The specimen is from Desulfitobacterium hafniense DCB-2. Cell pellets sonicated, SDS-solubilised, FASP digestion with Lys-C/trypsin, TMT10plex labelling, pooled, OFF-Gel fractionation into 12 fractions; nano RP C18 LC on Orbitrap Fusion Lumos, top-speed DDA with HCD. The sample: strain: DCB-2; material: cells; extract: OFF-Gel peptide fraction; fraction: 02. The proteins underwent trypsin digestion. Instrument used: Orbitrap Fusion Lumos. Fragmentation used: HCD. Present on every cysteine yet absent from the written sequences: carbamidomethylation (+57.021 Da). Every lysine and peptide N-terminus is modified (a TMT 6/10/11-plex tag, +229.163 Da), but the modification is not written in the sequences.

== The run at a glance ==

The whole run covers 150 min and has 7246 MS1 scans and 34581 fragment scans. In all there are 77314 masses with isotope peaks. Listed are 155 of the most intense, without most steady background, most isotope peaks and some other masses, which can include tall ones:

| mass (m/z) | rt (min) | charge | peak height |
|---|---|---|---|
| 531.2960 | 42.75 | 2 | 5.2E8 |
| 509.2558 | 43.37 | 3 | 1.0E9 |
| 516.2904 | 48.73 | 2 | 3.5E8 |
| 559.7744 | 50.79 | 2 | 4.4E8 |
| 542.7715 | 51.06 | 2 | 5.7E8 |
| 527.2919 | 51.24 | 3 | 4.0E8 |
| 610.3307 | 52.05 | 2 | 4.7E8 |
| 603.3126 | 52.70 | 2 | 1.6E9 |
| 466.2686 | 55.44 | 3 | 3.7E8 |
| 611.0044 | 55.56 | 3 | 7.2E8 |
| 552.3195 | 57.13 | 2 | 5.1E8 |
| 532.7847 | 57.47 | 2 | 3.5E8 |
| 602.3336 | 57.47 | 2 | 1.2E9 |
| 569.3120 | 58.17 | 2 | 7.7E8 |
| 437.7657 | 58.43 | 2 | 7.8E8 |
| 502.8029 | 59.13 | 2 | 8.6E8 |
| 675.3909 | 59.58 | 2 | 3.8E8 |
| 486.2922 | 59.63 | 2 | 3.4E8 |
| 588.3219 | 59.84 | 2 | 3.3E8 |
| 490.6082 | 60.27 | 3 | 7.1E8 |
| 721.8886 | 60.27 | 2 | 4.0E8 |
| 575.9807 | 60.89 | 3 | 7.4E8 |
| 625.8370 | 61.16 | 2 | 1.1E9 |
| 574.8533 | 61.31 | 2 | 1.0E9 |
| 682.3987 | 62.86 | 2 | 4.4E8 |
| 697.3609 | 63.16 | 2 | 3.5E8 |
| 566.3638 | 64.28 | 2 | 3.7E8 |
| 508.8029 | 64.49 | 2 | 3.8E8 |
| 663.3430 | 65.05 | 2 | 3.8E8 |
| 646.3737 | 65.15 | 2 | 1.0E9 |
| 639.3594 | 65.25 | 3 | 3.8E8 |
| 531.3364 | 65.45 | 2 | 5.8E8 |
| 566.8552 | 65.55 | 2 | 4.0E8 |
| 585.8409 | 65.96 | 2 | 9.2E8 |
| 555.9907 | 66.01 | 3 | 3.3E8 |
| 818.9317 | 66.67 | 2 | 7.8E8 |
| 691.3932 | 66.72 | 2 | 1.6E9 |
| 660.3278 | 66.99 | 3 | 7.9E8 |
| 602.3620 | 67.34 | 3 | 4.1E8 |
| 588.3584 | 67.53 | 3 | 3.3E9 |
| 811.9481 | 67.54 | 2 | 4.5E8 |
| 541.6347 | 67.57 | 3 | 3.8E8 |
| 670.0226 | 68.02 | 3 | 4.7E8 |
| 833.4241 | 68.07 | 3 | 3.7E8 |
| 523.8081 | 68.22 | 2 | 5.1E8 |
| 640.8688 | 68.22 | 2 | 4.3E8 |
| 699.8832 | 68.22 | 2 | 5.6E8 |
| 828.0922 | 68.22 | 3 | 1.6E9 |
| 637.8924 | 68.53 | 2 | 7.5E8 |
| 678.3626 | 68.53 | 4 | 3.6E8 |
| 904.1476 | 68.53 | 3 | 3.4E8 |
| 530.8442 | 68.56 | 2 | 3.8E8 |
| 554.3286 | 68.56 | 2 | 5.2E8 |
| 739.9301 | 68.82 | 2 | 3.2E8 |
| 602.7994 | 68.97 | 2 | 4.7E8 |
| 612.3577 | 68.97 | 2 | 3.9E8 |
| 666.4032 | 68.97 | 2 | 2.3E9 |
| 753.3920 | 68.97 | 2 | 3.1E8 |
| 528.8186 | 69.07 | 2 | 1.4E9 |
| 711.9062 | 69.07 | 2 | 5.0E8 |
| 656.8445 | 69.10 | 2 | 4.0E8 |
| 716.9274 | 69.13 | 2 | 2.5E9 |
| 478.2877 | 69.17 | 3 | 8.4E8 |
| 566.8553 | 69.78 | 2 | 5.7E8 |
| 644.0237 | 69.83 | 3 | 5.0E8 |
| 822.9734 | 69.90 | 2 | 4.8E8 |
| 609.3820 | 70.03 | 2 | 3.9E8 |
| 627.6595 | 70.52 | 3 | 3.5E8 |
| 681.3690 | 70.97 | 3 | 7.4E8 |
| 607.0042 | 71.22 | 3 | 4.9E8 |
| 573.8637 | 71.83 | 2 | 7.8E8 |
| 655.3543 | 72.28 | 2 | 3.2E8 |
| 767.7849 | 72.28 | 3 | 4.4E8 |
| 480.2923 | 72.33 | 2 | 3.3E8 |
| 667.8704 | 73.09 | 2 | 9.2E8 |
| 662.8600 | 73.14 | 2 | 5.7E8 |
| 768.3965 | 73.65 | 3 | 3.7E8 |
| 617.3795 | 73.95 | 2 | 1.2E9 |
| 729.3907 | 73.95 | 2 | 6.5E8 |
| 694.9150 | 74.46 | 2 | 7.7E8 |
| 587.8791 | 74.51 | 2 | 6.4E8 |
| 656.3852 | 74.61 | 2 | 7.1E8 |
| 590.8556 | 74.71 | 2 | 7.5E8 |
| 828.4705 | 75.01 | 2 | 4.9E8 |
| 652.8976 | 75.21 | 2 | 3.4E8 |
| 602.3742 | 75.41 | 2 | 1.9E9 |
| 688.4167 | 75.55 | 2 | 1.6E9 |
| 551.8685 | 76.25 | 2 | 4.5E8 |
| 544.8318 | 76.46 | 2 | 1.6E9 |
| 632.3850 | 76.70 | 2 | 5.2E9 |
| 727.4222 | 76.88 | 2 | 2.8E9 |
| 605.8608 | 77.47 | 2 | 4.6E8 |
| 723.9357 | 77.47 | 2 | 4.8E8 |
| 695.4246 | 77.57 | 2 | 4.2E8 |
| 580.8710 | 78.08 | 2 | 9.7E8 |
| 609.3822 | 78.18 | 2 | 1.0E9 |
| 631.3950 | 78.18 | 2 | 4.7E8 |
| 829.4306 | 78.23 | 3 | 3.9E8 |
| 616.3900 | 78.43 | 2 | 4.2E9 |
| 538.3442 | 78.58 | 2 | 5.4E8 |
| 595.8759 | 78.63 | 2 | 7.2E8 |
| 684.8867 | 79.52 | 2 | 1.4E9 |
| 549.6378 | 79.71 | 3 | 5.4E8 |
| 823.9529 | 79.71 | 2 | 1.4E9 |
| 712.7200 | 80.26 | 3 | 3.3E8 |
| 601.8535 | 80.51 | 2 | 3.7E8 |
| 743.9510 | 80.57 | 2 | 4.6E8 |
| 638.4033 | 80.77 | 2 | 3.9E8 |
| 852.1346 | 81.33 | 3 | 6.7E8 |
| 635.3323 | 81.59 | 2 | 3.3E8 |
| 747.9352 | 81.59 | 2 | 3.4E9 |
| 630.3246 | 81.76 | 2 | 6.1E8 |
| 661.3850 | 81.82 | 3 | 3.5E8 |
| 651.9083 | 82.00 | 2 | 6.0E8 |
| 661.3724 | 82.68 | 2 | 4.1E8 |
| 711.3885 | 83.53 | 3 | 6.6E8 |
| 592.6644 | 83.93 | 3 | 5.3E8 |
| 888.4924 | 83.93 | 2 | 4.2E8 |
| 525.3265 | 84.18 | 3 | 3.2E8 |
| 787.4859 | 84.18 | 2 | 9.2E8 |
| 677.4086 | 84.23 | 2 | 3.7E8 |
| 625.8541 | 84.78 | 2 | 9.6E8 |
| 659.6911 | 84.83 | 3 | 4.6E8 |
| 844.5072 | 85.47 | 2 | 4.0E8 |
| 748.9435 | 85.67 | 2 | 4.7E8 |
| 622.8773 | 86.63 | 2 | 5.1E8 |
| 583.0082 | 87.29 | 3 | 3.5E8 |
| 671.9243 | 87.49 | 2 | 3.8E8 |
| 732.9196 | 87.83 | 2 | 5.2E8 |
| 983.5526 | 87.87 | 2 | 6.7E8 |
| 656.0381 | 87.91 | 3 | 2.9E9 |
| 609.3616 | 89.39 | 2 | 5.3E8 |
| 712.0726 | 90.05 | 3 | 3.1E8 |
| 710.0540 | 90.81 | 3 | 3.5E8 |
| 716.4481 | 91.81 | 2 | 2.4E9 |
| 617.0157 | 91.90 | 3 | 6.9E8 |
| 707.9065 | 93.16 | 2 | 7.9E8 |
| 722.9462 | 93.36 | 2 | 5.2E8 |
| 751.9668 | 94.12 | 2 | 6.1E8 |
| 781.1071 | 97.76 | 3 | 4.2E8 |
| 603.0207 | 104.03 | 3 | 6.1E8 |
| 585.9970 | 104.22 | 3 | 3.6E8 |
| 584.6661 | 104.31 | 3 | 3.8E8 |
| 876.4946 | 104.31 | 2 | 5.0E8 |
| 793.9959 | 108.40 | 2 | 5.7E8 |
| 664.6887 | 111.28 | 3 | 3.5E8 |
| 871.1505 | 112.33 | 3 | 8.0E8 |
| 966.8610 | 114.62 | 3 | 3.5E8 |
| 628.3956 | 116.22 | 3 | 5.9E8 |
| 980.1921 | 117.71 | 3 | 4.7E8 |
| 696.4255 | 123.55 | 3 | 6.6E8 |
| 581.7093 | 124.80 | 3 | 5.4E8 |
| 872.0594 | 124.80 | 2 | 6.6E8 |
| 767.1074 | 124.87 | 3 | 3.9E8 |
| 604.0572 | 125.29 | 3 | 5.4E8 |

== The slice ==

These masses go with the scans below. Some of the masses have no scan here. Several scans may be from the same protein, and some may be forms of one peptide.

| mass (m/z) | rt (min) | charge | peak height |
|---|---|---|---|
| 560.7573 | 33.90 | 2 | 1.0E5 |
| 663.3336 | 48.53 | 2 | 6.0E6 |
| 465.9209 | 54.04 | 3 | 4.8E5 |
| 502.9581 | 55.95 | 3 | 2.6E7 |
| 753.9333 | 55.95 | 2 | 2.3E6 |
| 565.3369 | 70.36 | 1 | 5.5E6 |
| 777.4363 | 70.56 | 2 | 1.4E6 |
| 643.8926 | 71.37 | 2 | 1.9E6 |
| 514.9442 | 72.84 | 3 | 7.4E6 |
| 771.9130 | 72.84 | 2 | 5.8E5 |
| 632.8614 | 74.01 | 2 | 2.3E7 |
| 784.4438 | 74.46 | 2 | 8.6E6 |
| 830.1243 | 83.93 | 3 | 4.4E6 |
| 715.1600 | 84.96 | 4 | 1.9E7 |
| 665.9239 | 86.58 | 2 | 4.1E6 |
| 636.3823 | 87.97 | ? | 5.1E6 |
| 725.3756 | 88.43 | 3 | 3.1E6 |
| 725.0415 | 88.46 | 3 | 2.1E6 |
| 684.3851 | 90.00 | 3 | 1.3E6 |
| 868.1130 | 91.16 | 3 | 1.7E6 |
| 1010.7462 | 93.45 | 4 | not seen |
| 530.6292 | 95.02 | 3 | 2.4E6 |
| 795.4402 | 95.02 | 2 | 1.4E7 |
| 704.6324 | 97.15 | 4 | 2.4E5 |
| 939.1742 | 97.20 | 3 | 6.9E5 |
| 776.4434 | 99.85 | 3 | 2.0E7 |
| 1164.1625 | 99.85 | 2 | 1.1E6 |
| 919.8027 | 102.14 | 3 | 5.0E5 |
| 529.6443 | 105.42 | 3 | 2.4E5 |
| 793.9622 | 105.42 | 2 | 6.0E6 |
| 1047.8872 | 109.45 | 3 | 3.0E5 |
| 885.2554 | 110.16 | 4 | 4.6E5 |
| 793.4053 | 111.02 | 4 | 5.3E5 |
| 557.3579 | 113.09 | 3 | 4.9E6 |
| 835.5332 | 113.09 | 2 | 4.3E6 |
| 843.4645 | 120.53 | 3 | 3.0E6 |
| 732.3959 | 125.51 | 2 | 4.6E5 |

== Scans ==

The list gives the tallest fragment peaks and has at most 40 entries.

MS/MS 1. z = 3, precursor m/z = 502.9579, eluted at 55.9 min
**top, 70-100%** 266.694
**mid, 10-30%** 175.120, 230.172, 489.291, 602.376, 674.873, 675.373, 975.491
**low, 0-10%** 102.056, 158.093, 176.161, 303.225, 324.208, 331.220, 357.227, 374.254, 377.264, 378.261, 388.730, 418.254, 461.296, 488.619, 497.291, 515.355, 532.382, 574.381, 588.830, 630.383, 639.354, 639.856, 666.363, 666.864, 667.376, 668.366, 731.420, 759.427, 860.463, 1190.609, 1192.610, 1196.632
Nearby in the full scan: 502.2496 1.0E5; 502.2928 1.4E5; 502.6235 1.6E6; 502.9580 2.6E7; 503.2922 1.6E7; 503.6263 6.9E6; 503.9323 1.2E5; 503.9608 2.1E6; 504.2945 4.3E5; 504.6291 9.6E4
Suggested sequence: TSALEEDKR
Conf.: 99%
Protein: Multifunctional fusion protein (secD, B8FQU8)
Ions assigned:
- y1, 175.12
- y2, 532.38
- y2++, 266.69
- y3++, 324.21
- y4++, 388.73
- y8++, 588.83
- b1, 331.22
- b2, 418.25
- b3, 489.29
- b4, 602.38
- b5, 731.42
- b6, 860.46
- b7, 975.49
- y1-NH3, 158.09
- y2-NH3, 515.36
- y3-NH3, 630.38
- y4-NH3, 759.43
- a1, 303.23
- a3, 461.30
- a4, 574.38
- imm E, 102.06
- intact tag, 230.17

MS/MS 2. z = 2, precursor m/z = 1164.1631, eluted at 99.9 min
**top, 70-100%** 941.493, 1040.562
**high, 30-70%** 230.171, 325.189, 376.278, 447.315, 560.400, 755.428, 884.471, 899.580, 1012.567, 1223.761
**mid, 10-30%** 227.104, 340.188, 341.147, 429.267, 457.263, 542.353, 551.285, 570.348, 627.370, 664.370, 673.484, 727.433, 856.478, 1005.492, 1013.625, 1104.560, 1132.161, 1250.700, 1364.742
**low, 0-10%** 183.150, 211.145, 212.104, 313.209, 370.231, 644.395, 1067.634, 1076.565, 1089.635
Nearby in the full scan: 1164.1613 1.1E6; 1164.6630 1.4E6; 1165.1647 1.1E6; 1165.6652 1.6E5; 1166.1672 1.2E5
Suggested sequence: M(ox)GSLGQEGVPLNPEIIAK
Conf.: 90%
Protein: Radical SAM domain protein (Dhaf_4919, B8G0H7)
Ions assigned:
- y1, 376.28
- y2, 447.32
- y3, 560.40
- y4, 673.48
- y6, 899.58
- y7, 1013.63
- y9, 1223.76
- b8, 1005.49
- b9, 1104.56
- b2-CH4SO, 370.23
- b3-CH4SO, 457.26
- b4-CH4SO, 570.35
- b5-CH4SO, 627.37
- b6-CH4SO, 755.43
- b7-CH4SO, 884.47
- b8-CH4SO, 941.49
- b9-CH4SO, 1040.56
- b11-CH4SO, 1250.70
- b12-CH4SO, 1364.74
- a9, 1076.57
- prec-CH4SO++, 1132.16
- int PLN, 325.19
- int PEI, 340.19
- int NPE, 341.15
- int PLNPE, 551.29
- int PLNPEI, 664.37
- intact tag, 230.17

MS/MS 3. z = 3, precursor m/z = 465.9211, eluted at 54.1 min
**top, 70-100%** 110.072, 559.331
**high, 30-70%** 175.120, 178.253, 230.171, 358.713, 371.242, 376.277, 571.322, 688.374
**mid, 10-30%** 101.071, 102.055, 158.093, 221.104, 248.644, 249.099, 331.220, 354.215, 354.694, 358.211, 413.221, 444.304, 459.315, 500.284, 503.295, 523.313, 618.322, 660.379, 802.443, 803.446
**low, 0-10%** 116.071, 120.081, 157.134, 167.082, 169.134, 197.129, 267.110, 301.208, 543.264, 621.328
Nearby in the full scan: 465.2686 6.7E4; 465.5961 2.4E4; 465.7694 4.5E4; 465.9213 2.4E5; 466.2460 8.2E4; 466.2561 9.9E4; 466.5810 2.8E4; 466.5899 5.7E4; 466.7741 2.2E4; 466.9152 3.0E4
Suggested sequence: TLDEHAEPVR
Conf.: 99%
Protein: Uncharacterized protein (Dhaf_1557, B8FP82)
Ions assigned:
- y1, 175.12
- y3, 371.24
- y4, 500.28
- y5, 571.32
- y6++, 354.69
- b1, 331.22
- b2, 444.30
- b3, 559.33
- b4, 688.37
- b5++, 413.22
- y1-NH3, 158.09
- y3-NH3, 354.22
- a4, 660.38
- int PV-CO, 169.13
- int PV, 197.13
- int EH-H2O, 249.10
- int EH, 267.11
- imm E, 102.06
- imm H, 110.07
- intact tag, 230.17

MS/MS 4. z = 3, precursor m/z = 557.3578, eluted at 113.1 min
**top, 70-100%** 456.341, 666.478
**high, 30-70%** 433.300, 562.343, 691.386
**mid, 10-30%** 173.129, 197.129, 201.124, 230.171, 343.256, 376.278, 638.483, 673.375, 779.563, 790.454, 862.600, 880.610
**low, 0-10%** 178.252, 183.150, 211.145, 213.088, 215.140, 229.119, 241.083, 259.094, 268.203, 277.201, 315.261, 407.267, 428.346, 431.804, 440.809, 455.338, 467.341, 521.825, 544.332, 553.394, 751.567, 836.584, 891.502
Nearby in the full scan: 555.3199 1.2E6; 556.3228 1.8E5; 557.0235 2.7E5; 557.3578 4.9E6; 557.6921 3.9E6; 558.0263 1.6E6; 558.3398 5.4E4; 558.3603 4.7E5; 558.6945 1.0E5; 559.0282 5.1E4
Suggested sequence: IIPILTVEEGK
Conf.: 99%
Protein: DegV family protein (Dhaf_2385, B8FTI0)
Ions assigned:
- y1, 376.28
- y2, 433.30
- y3, 562.34
- y4, 691.39
- y5, 790.45
- y6, 891.50
- b1, 343.26
- b2, 456.34
- b3, 553.39
- b4, 666.48
- b5, 779.56
- b6, 880.61
- y3-H2O, 544.33
- y4-H2O, 673.38
- b6-H2O, 862.60
- a1, 315.26
- a2, 428.35
- a4, 638.48
- a5, 751.57
- int TV-CO, 173.13
- int IP-CO, 183.15
- int LT-H2O, 197.13
- int TV, 201.12
- int IP, 211.15
- int LT, 215.14
- int VE, 229.12
- int EE-H2O, 241.08
- int EE, 259.09
- intact tag, 230.17

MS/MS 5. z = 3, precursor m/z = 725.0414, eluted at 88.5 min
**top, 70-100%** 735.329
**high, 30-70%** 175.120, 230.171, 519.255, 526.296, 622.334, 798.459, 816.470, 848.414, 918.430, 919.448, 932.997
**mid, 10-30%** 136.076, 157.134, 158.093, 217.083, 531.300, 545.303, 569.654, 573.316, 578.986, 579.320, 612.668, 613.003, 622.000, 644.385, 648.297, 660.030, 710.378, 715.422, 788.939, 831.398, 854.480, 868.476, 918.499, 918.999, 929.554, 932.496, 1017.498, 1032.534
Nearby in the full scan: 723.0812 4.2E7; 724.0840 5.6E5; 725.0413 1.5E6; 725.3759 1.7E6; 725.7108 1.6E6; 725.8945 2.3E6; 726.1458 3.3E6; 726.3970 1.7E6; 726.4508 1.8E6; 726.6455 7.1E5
Suggested sequence: AETLATLYVSGQSTEM(ox)AR
Conf.: 90%
Protein: Uncharacterized protein (Dhaf_1557, B8FP82)
Ions assigned:
- y1, 175.12
- b3, 531.30
- b4, 644.39
- b5, 715.42
- b6, 816.47
- b7, 929.55
- y1-NH3, 158.09
- y8-CH4SO, 831.40
- y9-CH4SO, 918.43
- y10-CH4SO, 1017.50
- b6-H2O, 798.46
- imm Y, 136.08
- intact tag, 230.17

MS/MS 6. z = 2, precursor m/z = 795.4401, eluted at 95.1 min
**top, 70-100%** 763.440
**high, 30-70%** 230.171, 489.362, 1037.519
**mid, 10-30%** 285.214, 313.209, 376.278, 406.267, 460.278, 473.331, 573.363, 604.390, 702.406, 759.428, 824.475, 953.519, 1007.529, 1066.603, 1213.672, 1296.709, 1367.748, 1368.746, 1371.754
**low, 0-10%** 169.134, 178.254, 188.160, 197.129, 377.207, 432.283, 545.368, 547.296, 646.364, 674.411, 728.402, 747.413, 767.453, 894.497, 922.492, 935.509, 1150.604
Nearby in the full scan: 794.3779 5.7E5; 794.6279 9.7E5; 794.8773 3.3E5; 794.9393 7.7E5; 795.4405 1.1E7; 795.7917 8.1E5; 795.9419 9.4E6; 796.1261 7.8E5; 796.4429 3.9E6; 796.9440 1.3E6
Suggested sequence: M(ox)FLEGYDLK
Conf.: 99%
Protein: Radical SAM domain protein (Dhaf_4919, B8G0H7)
Ions assigned:
- y1, 376.28
- y2, 489.36
- y3, 604.39
- y4, 767.45
- y5, 824.48
- y6, 953.52
- y7, 1066.60
- y8, 1213.67
- b1, 377.21
- y6-H2O, 935.51
- b2-CH4SO, 460.28
- b3-CH4SO, 573.36
- b4-CH4SO, 702.41
- b5-CH4SO, 759.43
- b6-CH4SO, 922.49
- b7-CH4SO, 1037.52
- b8-CH4SO, 1150.60
- prec-CH4SO++, 763.44
- intact tag, 230.17

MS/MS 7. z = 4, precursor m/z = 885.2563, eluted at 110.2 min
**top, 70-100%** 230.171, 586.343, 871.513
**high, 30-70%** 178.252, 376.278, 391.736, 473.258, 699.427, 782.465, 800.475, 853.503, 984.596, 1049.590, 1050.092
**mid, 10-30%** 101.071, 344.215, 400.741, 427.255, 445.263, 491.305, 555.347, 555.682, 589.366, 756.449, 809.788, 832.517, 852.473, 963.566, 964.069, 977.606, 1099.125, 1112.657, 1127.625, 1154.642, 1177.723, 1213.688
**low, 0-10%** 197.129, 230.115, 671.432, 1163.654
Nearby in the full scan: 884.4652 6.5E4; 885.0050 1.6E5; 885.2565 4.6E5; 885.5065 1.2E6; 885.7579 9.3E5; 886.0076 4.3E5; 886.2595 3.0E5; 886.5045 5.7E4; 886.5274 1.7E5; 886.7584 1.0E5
Suggested sequence: NELLTALQTQVGDFDKESLKEDK
Conf.: 99%
Protein: Multifunctional fusion protein (secD, B8FQU8)
Ions assigned:
- y1, 376.28
- y2, 491.31
- y4, 977.61
- y6, 1177.72
- y6++, 589.37
- y8++, 832.52
- y8+++, 555.35
- y10++, 963.57
- y12++, 1049.59
- y13++, 1099.13
- b1, 344.22
- b2, 473.26
- b3, 586.34
- b4, 699.43
- b5, 800.48
- b6, 871.51
- b7, 984.60
- b8, 1112.66
- y14-NH3++, 1154.64
- b5-H2O, 782.47
- b6-H2O, 853.50
- a2, 445.26
- a4, 671.43
- int QT, 230.12
- imm Q, 101.07
- intact tag, 230.17
- y8+++ isotope, 555.68
- y10++ isotope, 964.07
- y12++ isotope, 1050.09

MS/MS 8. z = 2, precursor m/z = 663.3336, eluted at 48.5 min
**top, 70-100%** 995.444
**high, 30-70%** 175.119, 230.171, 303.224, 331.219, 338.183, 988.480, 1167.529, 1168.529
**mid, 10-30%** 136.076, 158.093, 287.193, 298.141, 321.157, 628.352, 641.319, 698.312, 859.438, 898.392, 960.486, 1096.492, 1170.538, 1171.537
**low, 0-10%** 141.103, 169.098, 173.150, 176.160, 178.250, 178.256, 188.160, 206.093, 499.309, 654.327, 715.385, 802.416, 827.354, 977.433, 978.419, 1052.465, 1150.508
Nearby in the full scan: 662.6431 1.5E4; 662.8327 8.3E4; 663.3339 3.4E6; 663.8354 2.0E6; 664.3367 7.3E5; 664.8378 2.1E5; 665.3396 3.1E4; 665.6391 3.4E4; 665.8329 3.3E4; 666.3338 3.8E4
Suggested sequence: TPAESSGEYR
Conf.: 99%
Protein: Uncharacterized protein (Dhaf_1557, B8FP82)
Ions assigned:
- y1, 175.12
- y2, 338.18
- y6, 698.31
- y7, 827.35
- y8, 898.39
- y9, 995.44
- b1, 331.22
- b3, 499.31
- b4, 628.35
- b5, 715.39
- b6, 802.42
- b7, 859.44
- b8, 988.48
- y1-NH3, 158.09
- y2-NH3, 321.16
- y9-H2O, 977.43
- y9-NH3, 978.42
- a1, 303.22
- a8, 960.49
- prec-H2O++, 654.33
- int PA-CO, 141.10
- int PA, 169.10
- int PAE, 298.14
- imm Y, 136.08
- intact tag, 230.17

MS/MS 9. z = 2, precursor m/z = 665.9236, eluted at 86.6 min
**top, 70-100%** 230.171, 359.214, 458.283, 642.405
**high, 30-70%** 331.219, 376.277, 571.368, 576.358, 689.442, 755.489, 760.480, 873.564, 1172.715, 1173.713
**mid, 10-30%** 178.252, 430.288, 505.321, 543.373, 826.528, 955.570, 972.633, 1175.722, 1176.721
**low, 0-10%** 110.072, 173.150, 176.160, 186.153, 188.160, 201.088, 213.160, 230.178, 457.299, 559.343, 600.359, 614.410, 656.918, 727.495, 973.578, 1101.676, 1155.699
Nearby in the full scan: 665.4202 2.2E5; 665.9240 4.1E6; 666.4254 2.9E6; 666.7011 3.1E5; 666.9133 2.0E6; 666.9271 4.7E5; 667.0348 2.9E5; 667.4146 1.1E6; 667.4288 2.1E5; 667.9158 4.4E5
Suggested sequence: EVIALAEK
Conf.: 99%
Protein: 2-dehydropantoate 2-reductase (Dhaf_3165, B8G1D5)
Ions assigned:
- y1, 376.28
- y2, 505.32
- y3, 576.36
- y4, 689.44
- y5, 760.48
- y6, 873.56
- y7, 972.63
- b1, 359.21
- b2, 458.28
- b3, 571.37
- b4, 642.41
- b5, 755.49
- b6, 826.53
- b7, 955.57
- a1, 331.22
- a2, 430.29
- a3, 543.37
- a4, 614.41
- a5, 727.50
- prec-H2O++, 656.92
- int AE, 201.09
- int VI, 213.16
- intact tag, 230.17

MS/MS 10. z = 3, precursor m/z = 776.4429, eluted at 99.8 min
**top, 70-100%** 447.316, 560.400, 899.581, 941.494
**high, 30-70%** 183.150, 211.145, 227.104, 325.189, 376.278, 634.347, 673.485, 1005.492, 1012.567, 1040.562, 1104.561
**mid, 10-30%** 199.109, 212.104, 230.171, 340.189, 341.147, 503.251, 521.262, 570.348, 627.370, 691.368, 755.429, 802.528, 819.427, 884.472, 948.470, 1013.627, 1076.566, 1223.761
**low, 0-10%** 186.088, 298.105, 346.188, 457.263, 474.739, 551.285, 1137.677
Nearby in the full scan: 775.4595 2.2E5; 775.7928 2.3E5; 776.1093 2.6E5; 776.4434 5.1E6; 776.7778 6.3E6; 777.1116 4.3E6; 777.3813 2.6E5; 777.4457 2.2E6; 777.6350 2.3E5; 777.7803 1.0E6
Same neutral mass as scan 2, in a different charge state and at about the same time. Recurring here: scan 2's b9, y1, y2, y3, y4, y6, y7 and y9.
Suggested sequence: M(ox)GSLGQEGVPLNPEIIAK
Conf.: 99%
Protein: Radical SAM domain protein (Dhaf_4919, B8G0H7)
Ions assigned:
- y1, 376.28
- y2, 447.32
- y3, 560.40
- y4, 673.49
- y5, 802.53
- y6, 899.58
- y7, 1013.63
- y9, 1223.76
- b3, 521.26
- b4, 634.35
- b5, 691.37
- b6, 819.43
- b7, 948.47
- b8, 1005.49
- b9, 1104.56
- b3-CH4SO, 457.26
- b3-H2O, 503.25
- b4-CH4SO, 570.35
- b5-CH4SO, 627.37
- b6-CH4SO, 755.43
- b7-CH4SO, 884.47
- b8-CH4SO, 941.49
- b9-CH4SO, 1040.56
- a9, 1076.57
- int PL-CO, 183.15
- int GQ, 186.09
- int PE-CO, 199.11
- int PL, 211.15
- int NP, 212.10
- int PE, 227.10
- int PLN, 325.19
- int PEI, 340.19
- int NPE, 341.15
- int PLNPE, 551.29
- intact tag, 230.17

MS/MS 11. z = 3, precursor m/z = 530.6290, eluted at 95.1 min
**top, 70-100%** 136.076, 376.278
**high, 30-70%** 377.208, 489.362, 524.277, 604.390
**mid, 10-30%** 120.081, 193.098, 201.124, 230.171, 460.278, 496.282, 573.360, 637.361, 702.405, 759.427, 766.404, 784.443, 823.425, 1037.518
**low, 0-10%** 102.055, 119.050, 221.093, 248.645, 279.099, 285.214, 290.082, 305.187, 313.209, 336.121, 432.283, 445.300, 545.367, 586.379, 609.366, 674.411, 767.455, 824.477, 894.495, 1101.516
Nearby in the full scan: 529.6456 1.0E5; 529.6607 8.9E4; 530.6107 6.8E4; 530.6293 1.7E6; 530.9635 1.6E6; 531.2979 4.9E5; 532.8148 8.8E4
Same neutral mass as scan 6, at another charge and at about the same time. Recurring here: that scan's b1, y1, y2, y3, y4 and y5.
Suggested sequence: M(ox)FLEGYDLK
Conf.: 99%
Protein: Radical SAM domain protein (Dhaf_4919, B8G0H7)
Ions assigned:
- y1, 376.28
- y2, 489.36
- y3, 604.39
- y4, 767.46
- y5, 824.48
- b1, 377.21
- b2, 524.28
- b3, 637.36
- b4, 766.40
- b5, 823.43
- b7, 1101.52
- y3-H2O, 586.38
- b2-CH4SO, 460.28
- b3-CH4SO, 573.36
- b4-CH4SO, 702.41
- b5-CH4SO, 759.43
- b7-CH4SO, 1037.52
- a2, 496.28
- a3, 609.37
- int GY-CO, 193.10
- int GY, 221.09
- int YD, 279.10
- int GYD, 336.12
- imm E, 102.06
- imm F, 120.08
- imm Y, 136.08
- intact tag, 230.17

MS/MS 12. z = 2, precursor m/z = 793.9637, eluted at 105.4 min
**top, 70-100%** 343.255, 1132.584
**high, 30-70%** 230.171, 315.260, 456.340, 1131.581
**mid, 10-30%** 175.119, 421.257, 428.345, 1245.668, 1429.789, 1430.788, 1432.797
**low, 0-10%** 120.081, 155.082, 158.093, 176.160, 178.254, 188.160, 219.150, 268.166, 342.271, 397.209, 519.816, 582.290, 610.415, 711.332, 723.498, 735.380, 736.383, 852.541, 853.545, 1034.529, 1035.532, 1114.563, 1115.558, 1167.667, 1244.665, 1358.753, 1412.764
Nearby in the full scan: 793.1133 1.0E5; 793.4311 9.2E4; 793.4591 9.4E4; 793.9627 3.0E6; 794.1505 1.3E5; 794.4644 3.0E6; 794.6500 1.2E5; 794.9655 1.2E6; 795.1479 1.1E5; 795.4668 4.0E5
Suggested sequence: LIPGLENAEFVR
Conf.: 99%
Protein: Methylenetetrahydrofolate--tRNA-(uracil-5-)-methyltransferase TrmFO (trmFO, Q24UF0)
Ions assigned:
- y1, 175.12
- y3, 421.26
- y6, 735.38
- y9, 1034.53
- y10, 1131.58
- y11, 1244.67
- b1, 343.26
- b2, 456.34
- b4, 610.42
- b5, 723.50
- b6, 852.54
- y1-NH3, 158.09
- y10-NH3, 1114.56
- a1, 315.26
- a2, 428.35
- int PG, 155.08
- int IPG, 268.17
- int PGLE, 397.21
- int PGLENA, 582.29
- imm F, 120.08
- intact tag, 230.17

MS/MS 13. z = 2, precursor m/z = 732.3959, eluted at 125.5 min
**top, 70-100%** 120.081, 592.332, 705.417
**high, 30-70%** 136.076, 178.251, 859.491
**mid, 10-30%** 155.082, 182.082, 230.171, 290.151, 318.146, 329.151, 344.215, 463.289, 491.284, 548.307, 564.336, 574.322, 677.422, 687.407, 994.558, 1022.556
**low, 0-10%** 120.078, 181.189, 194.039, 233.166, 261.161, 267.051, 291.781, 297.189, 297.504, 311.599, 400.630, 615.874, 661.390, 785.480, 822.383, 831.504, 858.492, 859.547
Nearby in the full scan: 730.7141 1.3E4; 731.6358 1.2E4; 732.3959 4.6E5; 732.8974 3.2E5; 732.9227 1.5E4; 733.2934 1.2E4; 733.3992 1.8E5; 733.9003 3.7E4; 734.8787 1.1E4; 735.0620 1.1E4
Suggested sequence: NFTIPGYIFY
Conf.: 99%
Protein: Uncharacterized protein (Dhaf_1524, B8FP51)
Ions assigned:
- y1, 182.08
- y2, 329.15
- b1, 344.22
- b2, 491.28
- b3, 592.33
- b4, 705.42
- b6, 859.49
- b7, 1022.56
- b3-H2O, 574.32
- b4-H2O, 687.41
- a2, 463.29
- a3, 564.34
- a4, 677.42
- a7, 994.56
- int PG, 155.08
- int IF-CO, 233.17
- int IF, 261.16
- int PGY, 318.15
- imm F, 120.08
- imm Y, 136.08
- intact tag, 230.17

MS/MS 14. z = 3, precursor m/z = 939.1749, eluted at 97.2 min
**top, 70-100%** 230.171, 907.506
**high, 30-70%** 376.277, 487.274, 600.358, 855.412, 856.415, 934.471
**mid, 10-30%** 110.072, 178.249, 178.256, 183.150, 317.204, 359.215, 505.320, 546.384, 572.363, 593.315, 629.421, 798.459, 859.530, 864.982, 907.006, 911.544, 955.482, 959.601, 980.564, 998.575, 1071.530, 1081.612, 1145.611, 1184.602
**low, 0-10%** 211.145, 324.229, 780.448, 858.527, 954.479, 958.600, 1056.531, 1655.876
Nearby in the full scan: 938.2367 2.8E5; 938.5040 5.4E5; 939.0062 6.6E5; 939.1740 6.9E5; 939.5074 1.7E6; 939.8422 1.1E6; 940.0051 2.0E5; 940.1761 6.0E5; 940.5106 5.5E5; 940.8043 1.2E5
Suggested sequence: EQIPTLSM(ox)PILYIHGEQDEK
Conf.: 99%
Protein: Putative 2-succinyl-6-hydroxy-2,4-cyclohexadiene-1-carboxylate synthase (menH, B8FTY9)
Ions assigned:
- y1, 376.28
- y2, 505.32
- y6, 934.47
- y7, 1071.53
- b1, 359.22
- b2, 487.27
- b3, 600.36
- b5, 798.46
- b6, 911.54
- b7, 998.58
- b8, 1145.61
- b5-H2O, 780.45
- b7-H2O, 980.56
- b8-CH4SO, 1081.61
- a3, 572.36
- int IP-CO, 183.15
- int IP, 211.15
- int PIL, 324.23
- imm H, 110.07
- intact tag, 230.17
Probably co-isolated: SFEFDVTQM(ox)GLK [z=2] - y3 546.38, b3 593.32, b5 855.41, b6 954.48

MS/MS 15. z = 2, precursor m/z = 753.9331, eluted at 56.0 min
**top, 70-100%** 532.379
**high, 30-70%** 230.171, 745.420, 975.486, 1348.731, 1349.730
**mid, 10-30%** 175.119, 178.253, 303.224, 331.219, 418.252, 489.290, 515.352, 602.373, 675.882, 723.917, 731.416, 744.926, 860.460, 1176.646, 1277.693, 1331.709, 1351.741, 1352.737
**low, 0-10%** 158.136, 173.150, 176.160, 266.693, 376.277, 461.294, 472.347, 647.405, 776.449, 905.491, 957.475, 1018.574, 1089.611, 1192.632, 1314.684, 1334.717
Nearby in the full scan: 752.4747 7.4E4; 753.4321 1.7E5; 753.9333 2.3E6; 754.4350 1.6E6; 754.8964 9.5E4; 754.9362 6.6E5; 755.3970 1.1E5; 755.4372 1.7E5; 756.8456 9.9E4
The same neutral mass as scan 1, in a different charge state and at about the same time. Shared peaks include that scan's b2, b3, b4, b5, b6, b7, y1 and y2.
Suggested sequence: TSALEEDKR
Conf.: 99%
Protein: Multifunctional fusion protein (secD, B8FQU8)
Ions assigned:
- y1, 175.12
- y2, 532.38
- y3, 647.41
- y4, 776.45
- y5, 905.49
- y6, 1018.57
- y7, 1089.61
- y8, 1176.65
- b1, 331.22
- b2, 418.25
- b3, 489.29
- b4, 602.37
- b5, 731.42
- b6, 860.46
- b7, 975.49
- y2-NH3, 515.35
- b7-H2O, 957.48
- a1, 303.22
- a3, 461.29
- prec-H2O++, 744.93
- prec-NH3++, 745.42
- intact tag, 230.17

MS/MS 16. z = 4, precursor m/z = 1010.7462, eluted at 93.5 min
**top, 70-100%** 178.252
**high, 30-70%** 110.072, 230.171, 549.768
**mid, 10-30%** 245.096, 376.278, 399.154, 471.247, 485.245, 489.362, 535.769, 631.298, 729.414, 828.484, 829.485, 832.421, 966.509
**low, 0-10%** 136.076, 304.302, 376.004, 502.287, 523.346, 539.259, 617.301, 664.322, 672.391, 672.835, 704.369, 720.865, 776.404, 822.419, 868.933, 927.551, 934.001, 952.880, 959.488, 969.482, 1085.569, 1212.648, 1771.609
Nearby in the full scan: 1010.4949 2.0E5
Suggested sequence: LSGCGAGHEYVAISPEGDLYPCHQFVGQEEFK
Conf.: 90%
Protein: Radical SAM domain protein (Dhaf_4919, B8G0H7)
Ions assigned:
- y1, 376.28
- y2, 523.35
- y6, 966.51
- y8, 1212.65
- b5, 704.37
- b7, 832.42
- b8, 969.48
- b8++, 485.25
- b9++, 549.77
- b10++, 631.30
- int PEGD, 399.15
- imm H, 110.07
- imm Y, 136.08
- intact tag, 230.17

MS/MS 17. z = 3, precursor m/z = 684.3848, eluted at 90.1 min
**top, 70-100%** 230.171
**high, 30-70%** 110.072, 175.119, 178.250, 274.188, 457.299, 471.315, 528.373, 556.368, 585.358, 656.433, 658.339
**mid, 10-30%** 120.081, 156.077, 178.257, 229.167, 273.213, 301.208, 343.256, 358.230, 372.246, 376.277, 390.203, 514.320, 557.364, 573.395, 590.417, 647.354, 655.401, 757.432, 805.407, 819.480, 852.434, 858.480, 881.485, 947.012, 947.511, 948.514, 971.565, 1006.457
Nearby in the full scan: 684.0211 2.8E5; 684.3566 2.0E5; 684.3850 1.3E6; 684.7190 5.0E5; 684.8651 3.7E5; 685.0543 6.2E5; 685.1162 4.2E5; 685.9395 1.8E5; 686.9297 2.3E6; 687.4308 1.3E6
Suggested sequence: AGANDFIEKPFEVR
Conf.: 99%
Protein: Stage 0 sporulation protein A homolog (Dhaf_0411, B8G1V5)
Ions assigned:
- y1, 175.12
- y2, 274.19
- y5, 647.35
- b1, 301.21
- b2, 358.23
- b5, 658.34
- b6, 805.41
- a1, 273.21
- int FIE, 390.20
- imm F, 120.08
- intact tag, 230.17

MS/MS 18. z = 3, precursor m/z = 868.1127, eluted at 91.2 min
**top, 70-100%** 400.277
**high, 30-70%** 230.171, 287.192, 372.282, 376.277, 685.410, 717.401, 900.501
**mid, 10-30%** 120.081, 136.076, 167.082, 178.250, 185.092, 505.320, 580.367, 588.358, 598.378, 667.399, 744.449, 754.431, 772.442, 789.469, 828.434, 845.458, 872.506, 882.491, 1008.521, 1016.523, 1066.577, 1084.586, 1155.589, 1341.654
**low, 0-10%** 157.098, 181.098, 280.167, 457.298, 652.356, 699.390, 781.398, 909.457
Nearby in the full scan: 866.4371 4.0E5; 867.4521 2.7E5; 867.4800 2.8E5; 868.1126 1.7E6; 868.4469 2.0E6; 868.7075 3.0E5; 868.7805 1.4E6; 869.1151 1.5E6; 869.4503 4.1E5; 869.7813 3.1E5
Suggested sequence: GIPTSSQPSIGEFYQEM(ox)EK
Conf.: 99%
Protein: DegV family protein (Dhaf_2385, B8FTI0)
Ions assigned:
- y1, 376.28
- y2, 505.32
- y3, 652.36
- y4, 781.40
- y5, 909.46
- b1, 287.19
- b2, 400.28
- b4, 598.38
- b5, 685.41
- b6, 772.44
- b7, 900.50
- b9, 1084.59
- y3-CH4SO, 588.36
- y4-CH4SO, 717.40
- y5-CH4SO, 845.46
- y6-CH4SO, 1008.52
- y7-CH4SO, 1155.59
- y9-CH4SO, 1341.65
- b4-H2O, 580.37
- b5-H2O, 667.40
- b6-H2O, 754.43
- b7-H2O, 882.49
- b9-H2O, 1066.58
- a2, 372.28
- a6, 744.45
- a7, 872.51
- int PS-CO, 157.10
- int PS-H2O, 167.08
- int PS, 185.09
- imm F, 120.08
- imm Y, 136.08
- intact tag, 230.17

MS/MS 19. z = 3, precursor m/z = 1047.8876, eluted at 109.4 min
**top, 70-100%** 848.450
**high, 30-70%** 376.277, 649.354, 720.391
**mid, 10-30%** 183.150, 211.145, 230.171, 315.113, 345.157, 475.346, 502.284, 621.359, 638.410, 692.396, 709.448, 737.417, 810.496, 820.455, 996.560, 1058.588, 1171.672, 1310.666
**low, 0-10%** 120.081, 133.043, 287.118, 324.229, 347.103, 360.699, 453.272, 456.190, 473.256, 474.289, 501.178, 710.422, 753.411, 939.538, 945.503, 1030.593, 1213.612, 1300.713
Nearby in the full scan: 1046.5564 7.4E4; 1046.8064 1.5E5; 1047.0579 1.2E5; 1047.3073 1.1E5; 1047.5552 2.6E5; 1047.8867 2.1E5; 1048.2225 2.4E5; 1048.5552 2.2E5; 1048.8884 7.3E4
Suggested sequence: HLEGSPSVDFQPM(ox)SINYGLLPPLEVR at M+1
Conf.: 50%
Protein: Methylenetetrahydrofolate--tRNA-(uracil-5-)-methyltransferase TrmFO (trmFO, Q24UF0), if the peptide is right
Ions assigned:
- y6, 710.42
- y12++, 692.40
- b5, 753.41
- imm F, 120.08
- intact tag, 230.17

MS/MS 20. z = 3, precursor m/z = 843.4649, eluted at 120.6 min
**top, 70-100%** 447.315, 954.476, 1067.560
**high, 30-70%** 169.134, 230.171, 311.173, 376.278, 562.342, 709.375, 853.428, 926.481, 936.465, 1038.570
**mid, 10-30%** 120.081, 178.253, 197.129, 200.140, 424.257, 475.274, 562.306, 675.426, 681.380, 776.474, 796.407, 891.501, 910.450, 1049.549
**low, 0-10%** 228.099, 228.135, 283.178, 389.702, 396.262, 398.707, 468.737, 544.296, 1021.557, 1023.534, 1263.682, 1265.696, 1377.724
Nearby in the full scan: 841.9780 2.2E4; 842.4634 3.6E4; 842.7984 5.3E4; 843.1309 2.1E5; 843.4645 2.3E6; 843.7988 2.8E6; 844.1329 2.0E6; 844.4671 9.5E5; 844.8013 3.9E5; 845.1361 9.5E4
Suggested sequence: SGTSFSGTLPVNIFDTIDAK
Conf.: 99%
Protein: Uncharacterized protein (Dhaf_1557, B8FP82)
Ions assigned:
- y1, 376.28
- y2, 447.32
- y3, 562.34
- y4, 675.43
- y5, 776.47
- y6, 891.50
- y7, 1038.57
- y9, 1265.70
- b3, 475.27
- b4, 562.31
- b5, 709.38
- b6, 796.41
- b7, 853.43
- b8, 954.48
- b9, 1067.56
- b11, 1263.68
- b12, 1377.72
- b4-H2O, 544.30
- b8-H2O, 936.47
- b9-H2O, 1049.55
- a5, 681.38
- a8, 926.48
- int PV-CO, 169.13
- int PV, 197.13
- int NI-CO, 200.14
- int NI, 228.14
- int PVN, 311.17
- int LPVN, 424.26
- imm F, 120.08
- intact tag, 230.17

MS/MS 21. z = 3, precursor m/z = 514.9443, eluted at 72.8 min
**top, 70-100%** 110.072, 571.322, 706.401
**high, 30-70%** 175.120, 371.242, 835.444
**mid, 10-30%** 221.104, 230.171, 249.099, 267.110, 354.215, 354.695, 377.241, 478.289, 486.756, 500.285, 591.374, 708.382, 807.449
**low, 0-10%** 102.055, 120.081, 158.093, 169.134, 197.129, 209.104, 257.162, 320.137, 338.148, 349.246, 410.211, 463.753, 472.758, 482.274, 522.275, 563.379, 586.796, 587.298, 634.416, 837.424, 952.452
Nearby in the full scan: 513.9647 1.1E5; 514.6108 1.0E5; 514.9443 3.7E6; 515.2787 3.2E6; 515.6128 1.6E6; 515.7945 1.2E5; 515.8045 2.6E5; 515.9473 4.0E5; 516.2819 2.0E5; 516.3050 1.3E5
Against scan 3, the neutral mass is about 147.07 Da heavier. Recurring here: scan 3's y1, y3, y4, y5 and y6++. Shifted by that mass, divided by the ion's charge: that scan's b1 to 478.29 (b2 here), b2 to 591.37 (b3 here), b3 to 706.40 (b4 here), b4 to 835.44 (b5 here), b5++ to 486.76 (b6++ here).
Suggested sequence: FTLDEHAEPVR
Conf.: 99%
Protein: Uncharacterized protein (Dhaf_1557, B8FP82)
Ions assigned:
- y1, 175.12
- y3, 371.24
- y4, 500.29
- y5, 571.32
- y6, 708.38
- y6++, 354.70
- y7, 837.42
- y8, 952.45
- b1, 377.24
- b2, 478.29
- b3, 591.37
- b4, 706.40
- b5, 835.44
- b6++, 486.76
- b7++, 522.28
- b8++, 586.80
- y1-NH3, 158.09
- y2-NH3, 257.16
- y3-NH3, 354.22
- y4-H2O, 482.27
- y7-H2O++, 410.21
- a1, 349.25
- a3, 563.38
- a5, 807.45
- int PV-CO, 169.13
- int PV, 197.13
- int HA, 209.10
- int EH-H2O, 249.10
- int EH, 267.11
- int EHA-H2O, 320.14
- int EHA, 338.15
- imm E, 102.06
- imm H, 110.07
- imm F, 120.08
- intact tag, 230.17
- b8++ isotope, 587.30

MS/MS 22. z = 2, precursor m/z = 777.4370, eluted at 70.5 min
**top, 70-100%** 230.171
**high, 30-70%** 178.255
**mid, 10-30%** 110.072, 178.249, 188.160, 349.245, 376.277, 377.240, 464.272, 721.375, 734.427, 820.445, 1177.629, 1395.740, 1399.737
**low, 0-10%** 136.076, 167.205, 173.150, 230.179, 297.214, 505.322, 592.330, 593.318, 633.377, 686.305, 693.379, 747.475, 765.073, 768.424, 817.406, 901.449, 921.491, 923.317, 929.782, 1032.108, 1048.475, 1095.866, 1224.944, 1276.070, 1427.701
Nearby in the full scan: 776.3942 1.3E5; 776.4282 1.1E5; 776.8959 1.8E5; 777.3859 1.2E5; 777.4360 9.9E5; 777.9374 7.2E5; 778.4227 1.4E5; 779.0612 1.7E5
Suggested sequence: FSQ(deam)QVTQEK
Conf.: 50%
Alternative assignments: FSQQ(deam)VTQEK [45%]
These differ only in where the modification sits.
Protein: Multifunctional fusion protein (secD, B8FQU8)
Ions assigned, assuming the first:
- y1, 376.28
- y2, 505.32
- y3, 633.38
- y4, 734.43
- y8, 1177.63
- b1, 377.24
- b2, 464.27
- b3, 593.32
- b4, 721.38
- b5, 820.45
- b6, 921.49
- a1, 349.25
- a4, 693.38
- prec-H2O++, 768.42
- intact tag, 230.17

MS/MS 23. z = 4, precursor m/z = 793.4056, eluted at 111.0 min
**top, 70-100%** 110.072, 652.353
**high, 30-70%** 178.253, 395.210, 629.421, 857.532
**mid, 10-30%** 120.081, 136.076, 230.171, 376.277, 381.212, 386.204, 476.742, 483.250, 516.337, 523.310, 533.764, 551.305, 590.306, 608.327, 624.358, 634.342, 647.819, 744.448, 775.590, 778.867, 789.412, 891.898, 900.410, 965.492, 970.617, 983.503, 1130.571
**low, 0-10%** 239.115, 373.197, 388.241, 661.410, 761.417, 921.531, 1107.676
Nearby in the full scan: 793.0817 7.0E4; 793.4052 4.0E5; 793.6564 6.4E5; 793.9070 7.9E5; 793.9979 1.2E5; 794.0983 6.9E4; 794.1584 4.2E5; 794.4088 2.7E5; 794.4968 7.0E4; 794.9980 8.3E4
Suggested sequence: GTYTHYNLDFDQDVTHLLDLGM(ox)K
Conf.: 99%
Protein: Radical SAM domain protein (Dhaf_4919, B8G0H7)
Ions assigned:
- y1, 376.28
- y2, 523.31
- y6, 921.53
- b2, 388.24
- b3, 551.31
- b4, 652.35
- b5, 789.41
- b5++, 395.21
- b6++, 476.74
- b7++, 533.76
- b8++, 590.31
- b9++, 647.82
- b11++, 778.87
- b13++, 900.41
- y3-CH4SO, 516.34
- y4-CH4SO, 629.42
- y5-CH4SO, 744.45
- y6-CH4SO, 857.53
- y7-CH4SO, 970.62
- y8-CH4SO, 1107.68
- b4-H2O, 634.34
- b5-H2O++, 386.20
- b13-NH3++, 891.90
- a4, 624.36
- a5, 761.42
- int TH, 239.12
- imm H, 110.07
- imm F, 120.08
- imm Y, 136.08
- intact tag, 230.17

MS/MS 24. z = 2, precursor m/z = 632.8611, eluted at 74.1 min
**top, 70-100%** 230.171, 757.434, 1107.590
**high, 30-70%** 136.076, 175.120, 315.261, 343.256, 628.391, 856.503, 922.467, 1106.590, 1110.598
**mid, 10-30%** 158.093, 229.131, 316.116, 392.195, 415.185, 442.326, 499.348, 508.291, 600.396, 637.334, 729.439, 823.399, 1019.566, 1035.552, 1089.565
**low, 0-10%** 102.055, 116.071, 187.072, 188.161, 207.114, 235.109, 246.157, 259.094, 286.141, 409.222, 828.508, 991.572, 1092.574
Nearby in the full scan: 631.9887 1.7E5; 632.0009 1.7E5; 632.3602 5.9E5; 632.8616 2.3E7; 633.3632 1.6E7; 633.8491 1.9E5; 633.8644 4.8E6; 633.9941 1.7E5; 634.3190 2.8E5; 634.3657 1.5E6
Suggested sequence: IVGEEVYAR
Conf.: 99%
Protein: Uncharacterized protein (Dhaf_1524, B8FP51)
Ions assigned:
- y1, 175.12
- y2, 246.16
- y3, 409.22
- y4, 508.29
- y5, 637.33
- y7, 823.40
- y8, 922.47
- b1, 343.26
- b2, 442.33
- b3, 499.35
- b4, 628.39
- b5, 757.43
- b6, 856.50
- b7, 1019.57
- y1-NH3, 158.09
- y2-NH3, 229.13
- y3-NH3, 392.20
- a1, 315.26
- a4, 600.40
- a5, 729.44
- a6, 828.51
- a7, 991.57
- int GE, 187.07
- int YA-CO, 207.11
- int YA, 235.11
- int EE, 259.09
- int VGE, 286.14
- int GEE, 316.12
- int VGEE, 415.19
- imm E, 102.06
- imm Y, 136.08
- intact tag, 230.17

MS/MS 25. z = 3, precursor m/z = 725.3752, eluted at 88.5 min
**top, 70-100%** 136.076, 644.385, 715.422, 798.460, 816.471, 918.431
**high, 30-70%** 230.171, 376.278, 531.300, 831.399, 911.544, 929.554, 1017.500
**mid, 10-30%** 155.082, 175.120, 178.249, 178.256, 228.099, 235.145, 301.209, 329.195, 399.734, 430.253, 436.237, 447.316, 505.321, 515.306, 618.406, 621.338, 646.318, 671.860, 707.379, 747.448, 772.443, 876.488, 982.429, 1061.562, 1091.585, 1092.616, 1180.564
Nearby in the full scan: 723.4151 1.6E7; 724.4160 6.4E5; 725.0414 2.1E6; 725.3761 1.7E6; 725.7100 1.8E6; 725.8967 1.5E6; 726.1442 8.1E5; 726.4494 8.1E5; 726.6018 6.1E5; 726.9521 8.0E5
Suggested sequence: AETLATLYVSGQSTEM(ox)AR at M+1
Conf.: 99%
Protein: Uncharacterized protein (Dhaf_1557, B8FP82)
Ions assigned:
- y1, 175.12
- y9, 982.43
- b1, 301.21
- b2, 430.25
- b3, 531.30
- b4, 644.39
- b5, 715.42
- b6, 816.47
- b7, 929.55
- b8, 1092.62
- y3-CH4SO, 329.20
- y6-CH4SO, 646.32
- y8-CH4SO, 831.40
- y9-CH4SO, 918.43
- y10-CH4SO, 1017.50
- y11-CH4SO, 1180.56
- b6-H2O, 798.46
- b7-H2O, 911.54
- imm Y, 136.08
- intact tag, 230.17

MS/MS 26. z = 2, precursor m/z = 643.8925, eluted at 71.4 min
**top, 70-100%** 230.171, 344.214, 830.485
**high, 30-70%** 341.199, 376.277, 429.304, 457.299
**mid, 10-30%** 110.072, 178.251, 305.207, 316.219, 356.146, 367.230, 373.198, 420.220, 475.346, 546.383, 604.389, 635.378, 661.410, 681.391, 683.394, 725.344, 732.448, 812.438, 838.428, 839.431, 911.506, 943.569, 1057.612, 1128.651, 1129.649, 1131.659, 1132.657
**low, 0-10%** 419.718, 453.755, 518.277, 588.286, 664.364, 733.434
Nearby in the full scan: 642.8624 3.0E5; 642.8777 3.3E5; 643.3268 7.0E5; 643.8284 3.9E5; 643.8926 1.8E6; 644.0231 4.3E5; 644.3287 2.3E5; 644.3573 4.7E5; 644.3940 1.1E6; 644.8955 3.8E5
Suggested sequence: NLPEEVK
Conf.: 99%
Protein: Stage 0 sporulation protein A homolog (Dhaf_4779, B8FZ22)
Ions assigned:
- y1, 376.28
- y2, 475.35
- y3, 604.39
- y4, 733.43
- y5, 830.49
- y6, 943.57
- b1, 344.21
- b2, 457.30
- b4, 683.39
- b5, 812.44
- b6, 911.51
- a1, 316.22
- a2, 429.30
- prec-NH3++, 635.38
- int PEE, 356.15
- intact tag, 230.17

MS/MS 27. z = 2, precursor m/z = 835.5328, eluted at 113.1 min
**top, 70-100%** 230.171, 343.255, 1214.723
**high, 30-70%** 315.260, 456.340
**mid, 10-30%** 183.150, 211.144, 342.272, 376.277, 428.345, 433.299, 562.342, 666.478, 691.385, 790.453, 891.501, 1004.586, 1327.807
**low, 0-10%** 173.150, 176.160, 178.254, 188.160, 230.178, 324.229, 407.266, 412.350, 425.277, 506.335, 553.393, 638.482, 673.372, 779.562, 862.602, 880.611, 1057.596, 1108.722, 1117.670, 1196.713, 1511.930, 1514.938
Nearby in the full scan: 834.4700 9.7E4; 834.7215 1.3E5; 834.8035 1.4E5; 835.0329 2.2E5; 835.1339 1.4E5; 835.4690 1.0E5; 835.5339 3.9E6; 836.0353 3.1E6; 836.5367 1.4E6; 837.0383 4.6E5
The same neutral mass as scan 4, in a different charge state and at about the same time. Recurring here: that scan's b5, b6, y1, y2, y3, y4, y5 and y6.
Suggested sequence: IIPILTVEEGK
Conf.: 99%
Protein: DegV family protein (Dhaf_2385, B8FTI0)
Ions assigned:
- y1, 376.28
- y2, 433.30
- y3, 562.34
- y4, 691.39
- y5, 790.45
- y6, 891.50
- y7, 1004.59
- y8, 1117.67
- y9, 1214.72
- y10, 1327.81
- b1, 343.26
- b2, 456.34
- b3, 553.39
- b4, 666.48
- b5, 779.56
- b6, 880.61
- b8, 1108.72
- y4-H2O, 673.37
- y9-H2O, 1196.71
- b6-H2O, 862.60
- a1, 315.26
- a2, 428.35
- a4, 638.48
- int IP-CO, 183.15
- int IP, 211.14
- int IPI, 324.23
- int PILT, 425.28
- intact tag, 230.17

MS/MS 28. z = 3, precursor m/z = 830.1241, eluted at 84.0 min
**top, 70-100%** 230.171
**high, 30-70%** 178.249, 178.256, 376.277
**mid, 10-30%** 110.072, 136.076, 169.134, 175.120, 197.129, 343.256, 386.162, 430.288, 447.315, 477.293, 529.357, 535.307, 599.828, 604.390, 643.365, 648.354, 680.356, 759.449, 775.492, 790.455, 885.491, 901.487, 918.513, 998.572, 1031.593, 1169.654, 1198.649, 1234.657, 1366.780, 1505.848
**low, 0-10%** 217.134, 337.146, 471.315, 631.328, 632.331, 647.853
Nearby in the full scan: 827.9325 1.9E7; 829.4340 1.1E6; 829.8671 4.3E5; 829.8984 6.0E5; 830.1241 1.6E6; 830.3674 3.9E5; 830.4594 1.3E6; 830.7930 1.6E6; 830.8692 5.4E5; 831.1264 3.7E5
Suggested sequence: RVNEM(ox)GLSEPVIQADLDK
Conf.: 90%
Protein: Multifunctional fusion protein (secD, B8FQU8)
Ions assigned:
- y1, 376.28
- y3, 604.39
- y5, 790.46
- y6, 918.51
- y7, 1031.59
- b9++, 631.33
- y6-NH3, 901.49
- intact tag, 230.17

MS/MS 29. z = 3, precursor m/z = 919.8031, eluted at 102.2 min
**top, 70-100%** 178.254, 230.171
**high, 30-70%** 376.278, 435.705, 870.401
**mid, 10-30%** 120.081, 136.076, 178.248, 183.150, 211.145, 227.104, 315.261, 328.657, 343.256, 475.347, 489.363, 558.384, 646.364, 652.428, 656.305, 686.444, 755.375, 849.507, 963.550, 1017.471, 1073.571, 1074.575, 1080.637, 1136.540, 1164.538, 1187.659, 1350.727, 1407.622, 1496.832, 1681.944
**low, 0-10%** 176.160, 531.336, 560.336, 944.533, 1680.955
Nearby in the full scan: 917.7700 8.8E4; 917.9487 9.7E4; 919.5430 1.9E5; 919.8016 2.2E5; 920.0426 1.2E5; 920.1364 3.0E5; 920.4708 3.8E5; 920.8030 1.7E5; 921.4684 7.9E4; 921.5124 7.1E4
Suggested sequence: HCEVDFFGGEPLLNYQM(ox)VK
Conf.: 90%
Protein: Radical SAM domain protein (Dhaf_4919, B8G0H7)
Ions assigned:
- y1, 376.28
- y2, 475.35
- b3, 656.31
- b3++, 328.66
- b4, 755.38
- b5, 870.40
- b5++, 435.71
- b6, 1017.47
- b7, 1164.54
- b10, 1407.62
- y3-CH4SO, 558.38
- y4-CH4SO, 686.44
- y5-CH4SO, 849.51
- y6-CH4SO, 963.55
- a7, 1136.54
- imm F, 120.08
- imm Y, 136.08
- intact tag, 230.17

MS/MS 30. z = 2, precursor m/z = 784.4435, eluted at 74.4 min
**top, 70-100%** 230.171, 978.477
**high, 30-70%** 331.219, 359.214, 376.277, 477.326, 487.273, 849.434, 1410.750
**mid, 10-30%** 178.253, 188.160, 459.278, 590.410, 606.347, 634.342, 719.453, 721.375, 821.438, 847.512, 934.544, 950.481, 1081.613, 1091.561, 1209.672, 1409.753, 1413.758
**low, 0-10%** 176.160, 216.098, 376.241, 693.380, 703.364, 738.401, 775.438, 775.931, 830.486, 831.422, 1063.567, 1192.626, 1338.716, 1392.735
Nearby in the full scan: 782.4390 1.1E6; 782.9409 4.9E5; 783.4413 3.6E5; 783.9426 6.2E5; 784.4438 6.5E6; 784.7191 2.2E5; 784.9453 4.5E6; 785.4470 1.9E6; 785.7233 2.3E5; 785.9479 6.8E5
Suggested sequence: EQFSQEITK
Conf.: 99%
Protein: Methylenetetrahydrofolate--tRNA-(uracil-5-)-methyltransferase TrmFO (trmFO, Q24UF0)
Ions assigned:
- y1, 376.28
- y2, 477.33
- y3, 590.41
- y4, 719.45
- y5, 847.51
- y6, 934.54
- y7, 1081.61
- y8, 1209.67
- b1, 359.21
- b2, 487.27
- b3, 634.34
- b4, 721.38
- b5, 849.43
- b6, 978.48
- b7, 1091.56
- y5-NH3, 830.49
- b4-H2O, 703.36
- b5-H2O, 831.42
- a1, 331.22
- a2, 459.28
- a3, 606.35
- a4, 693.38
- a5, 821.44
- a6, 950.48
- a7, 1063.57
- prec-H2O++, 775.44
- prec-NH3++, 775.93
- int SQ, 216.10
- intact tag, 230.17

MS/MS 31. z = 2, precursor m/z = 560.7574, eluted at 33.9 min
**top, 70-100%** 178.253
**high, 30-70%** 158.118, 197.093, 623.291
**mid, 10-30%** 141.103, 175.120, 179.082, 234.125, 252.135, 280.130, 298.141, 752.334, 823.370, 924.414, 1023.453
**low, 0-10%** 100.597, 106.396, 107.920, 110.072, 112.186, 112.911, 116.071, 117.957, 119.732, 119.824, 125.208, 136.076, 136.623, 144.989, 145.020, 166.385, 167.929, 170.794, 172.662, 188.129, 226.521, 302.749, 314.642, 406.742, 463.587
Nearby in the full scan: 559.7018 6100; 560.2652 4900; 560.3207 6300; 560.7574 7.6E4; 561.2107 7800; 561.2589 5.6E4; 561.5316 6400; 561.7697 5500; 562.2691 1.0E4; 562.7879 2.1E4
Suggested sequence: no peptide assigned

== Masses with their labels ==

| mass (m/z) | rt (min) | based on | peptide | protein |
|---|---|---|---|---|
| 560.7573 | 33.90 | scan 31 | unknown | - |
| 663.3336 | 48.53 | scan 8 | TPAESSGEYR | Uncharacterized protein (B8FP82) |
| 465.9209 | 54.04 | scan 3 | TLDEHAEPVR | Uncharacterized protein (B8FP82) |
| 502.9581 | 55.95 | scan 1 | TSALEEDKR | secD |
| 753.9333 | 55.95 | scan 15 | TSALEEDKR | secD |
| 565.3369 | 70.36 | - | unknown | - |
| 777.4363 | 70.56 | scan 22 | FSQ(deam)QVTQEK (site uncertain) | secD |
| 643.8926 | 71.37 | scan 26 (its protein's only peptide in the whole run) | NLPEEVK | Stage 0 sporulation protein A homolog (B8FZ22) (rests on one peptide) |
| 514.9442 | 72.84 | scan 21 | FTLDEHAEPVR | Uncharacterized protein (B8FP82) |
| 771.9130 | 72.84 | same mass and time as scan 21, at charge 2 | FTLDEHAEPVR | Uncharacterized protein (B8FP82) |
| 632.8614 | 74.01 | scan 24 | IVGEEVYAR | Uncharacterized protein (B8FP51) |
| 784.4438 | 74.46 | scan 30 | EQFSQEITK | trmFO |
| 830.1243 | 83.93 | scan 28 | RVNEM(ox)GLSEPVIQADLDK | secD |
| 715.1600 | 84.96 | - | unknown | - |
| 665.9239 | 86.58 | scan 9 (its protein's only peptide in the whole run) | EVIALAEK | 2-dehydropantoate 2-reductase (B8G1D5) (rests on one peptide) |
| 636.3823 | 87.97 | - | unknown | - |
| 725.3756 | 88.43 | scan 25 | AETLATLYVSGQSTEM(ox)AR at M+1 | Uncharacterized protein (B8FP82) |
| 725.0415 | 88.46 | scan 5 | AETLATLYVSGQSTEM(ox)AR | Uncharacterized protein (B8FP82) |
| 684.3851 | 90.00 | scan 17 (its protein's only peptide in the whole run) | AGANDFIEKPFEVR | Stage 0 sporulation protein A homolog (B8G1V5) (rests on one peptide) |
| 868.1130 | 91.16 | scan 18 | GIPTSSQPSIGEFYQEM(ox)EK | DegV family protein (B8FTI0) |
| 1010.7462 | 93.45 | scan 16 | LSGCGAGHEYVAISPEGDLYPCHQFVGQEEFK | Radical SAM domain protein (B8G0H7) |
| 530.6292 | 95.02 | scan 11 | M(ox)FLEGYDLK | Radical SAM domain protein (B8G0H7) |
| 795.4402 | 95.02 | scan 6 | M(ox)FLEGYDLK | Radical SAM domain protein (B8G0H7) |
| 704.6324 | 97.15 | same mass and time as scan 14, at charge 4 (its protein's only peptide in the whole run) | EQIPTLSM(ox)PILYIHGEQDEK | menH (rests on one peptide) |
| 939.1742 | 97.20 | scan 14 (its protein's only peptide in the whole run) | EQIPTLSM(ox)PILYIHGEQDEK | menH (rests on one peptide) |
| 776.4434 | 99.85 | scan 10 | M(ox)GSLGQEGVPLNPEIIAK | Radical SAM domain protein (B8G0H7) |
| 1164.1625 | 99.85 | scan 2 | M(ox)GSLGQEGVPLNPEIIAK | Radical SAM domain protein (B8G0H7) |
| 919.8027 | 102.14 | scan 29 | HCEVDFFGGEPLLNYQM(ox)VK | Radical SAM domain protein (B8G0H7) |
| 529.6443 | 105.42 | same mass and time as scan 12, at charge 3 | LIPGLENAEFVR | trmFO |
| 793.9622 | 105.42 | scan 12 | LIPGLENAEFVR | trmFO |
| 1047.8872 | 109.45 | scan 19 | HLEGSPSVDFQPM(ox)SINYGLLPPLEVR at M+1 (uncertain) | trmFO, if the peptide is right |
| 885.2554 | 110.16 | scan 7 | NELLTALQTQVGDFDKESLKEDK | secD |
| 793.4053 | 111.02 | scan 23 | GTYTHYNLDFDQDVTHLLDLGM(ox)K | Radical SAM domain protein (B8G0H7) |
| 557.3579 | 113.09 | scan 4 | IIPILTVEEGK | DegV family protein (B8FTI0) |
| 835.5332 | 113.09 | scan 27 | IIPILTVEEGK | DegV family protein (B8FTI0) |
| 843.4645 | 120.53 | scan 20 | SGTSFSGTLPVNIFDTIDAK | Uncharacterized protein (B8FP82) |
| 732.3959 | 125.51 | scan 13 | NFTIPGYIFY | Uncharacterized protein (B8FP51) |

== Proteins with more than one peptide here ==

- Scans 1, 7, 15, 22 and 28: 4 peptides of Multifunctional fusion protein (secD, B8FQU8). These scans cover residues 74-91, 484-492 and 520-551 of its 735 residues.
- Scans 2, 6, 10, 11, 16, 23 and 29: 5 peptides of Radical SAM domain protein (Dhaf_4919, B8G0H7). These scans cover residues 1-9, 163-181, 278-300 and 365-414 of its 476 residues.
- Scans 3, 5, 8, 20, 21 and 25: 5 peptides of Uncharacterized protein (Dhaf_1557, B8FP82). These scans cover residues 97-134, 177-186 and 264-274 of its 303 residues.
- Scans 4, 18 and 27: 2 peptides of DegV family protein (Dhaf_2385, B8FTI0). These scans cover residues 55-73 and 187-197 of its 285 residues.
- Scans 12 and 30: 2 peptides of Methylenetetrahydrofolate--tRNA-(uracil-5-)-methyltransferase TrmFO (trmFO, Q24UF0). These scans cover residues 98-106 and 294-305 of its 437 residues. Scan 19 may belong here too.
- Scans 13 and 24: 2 peptides of Uncharacterized protein (Dhaf_1524, B8FP51). These scans cover residues 119-127 and 351-360 of its 425 residues.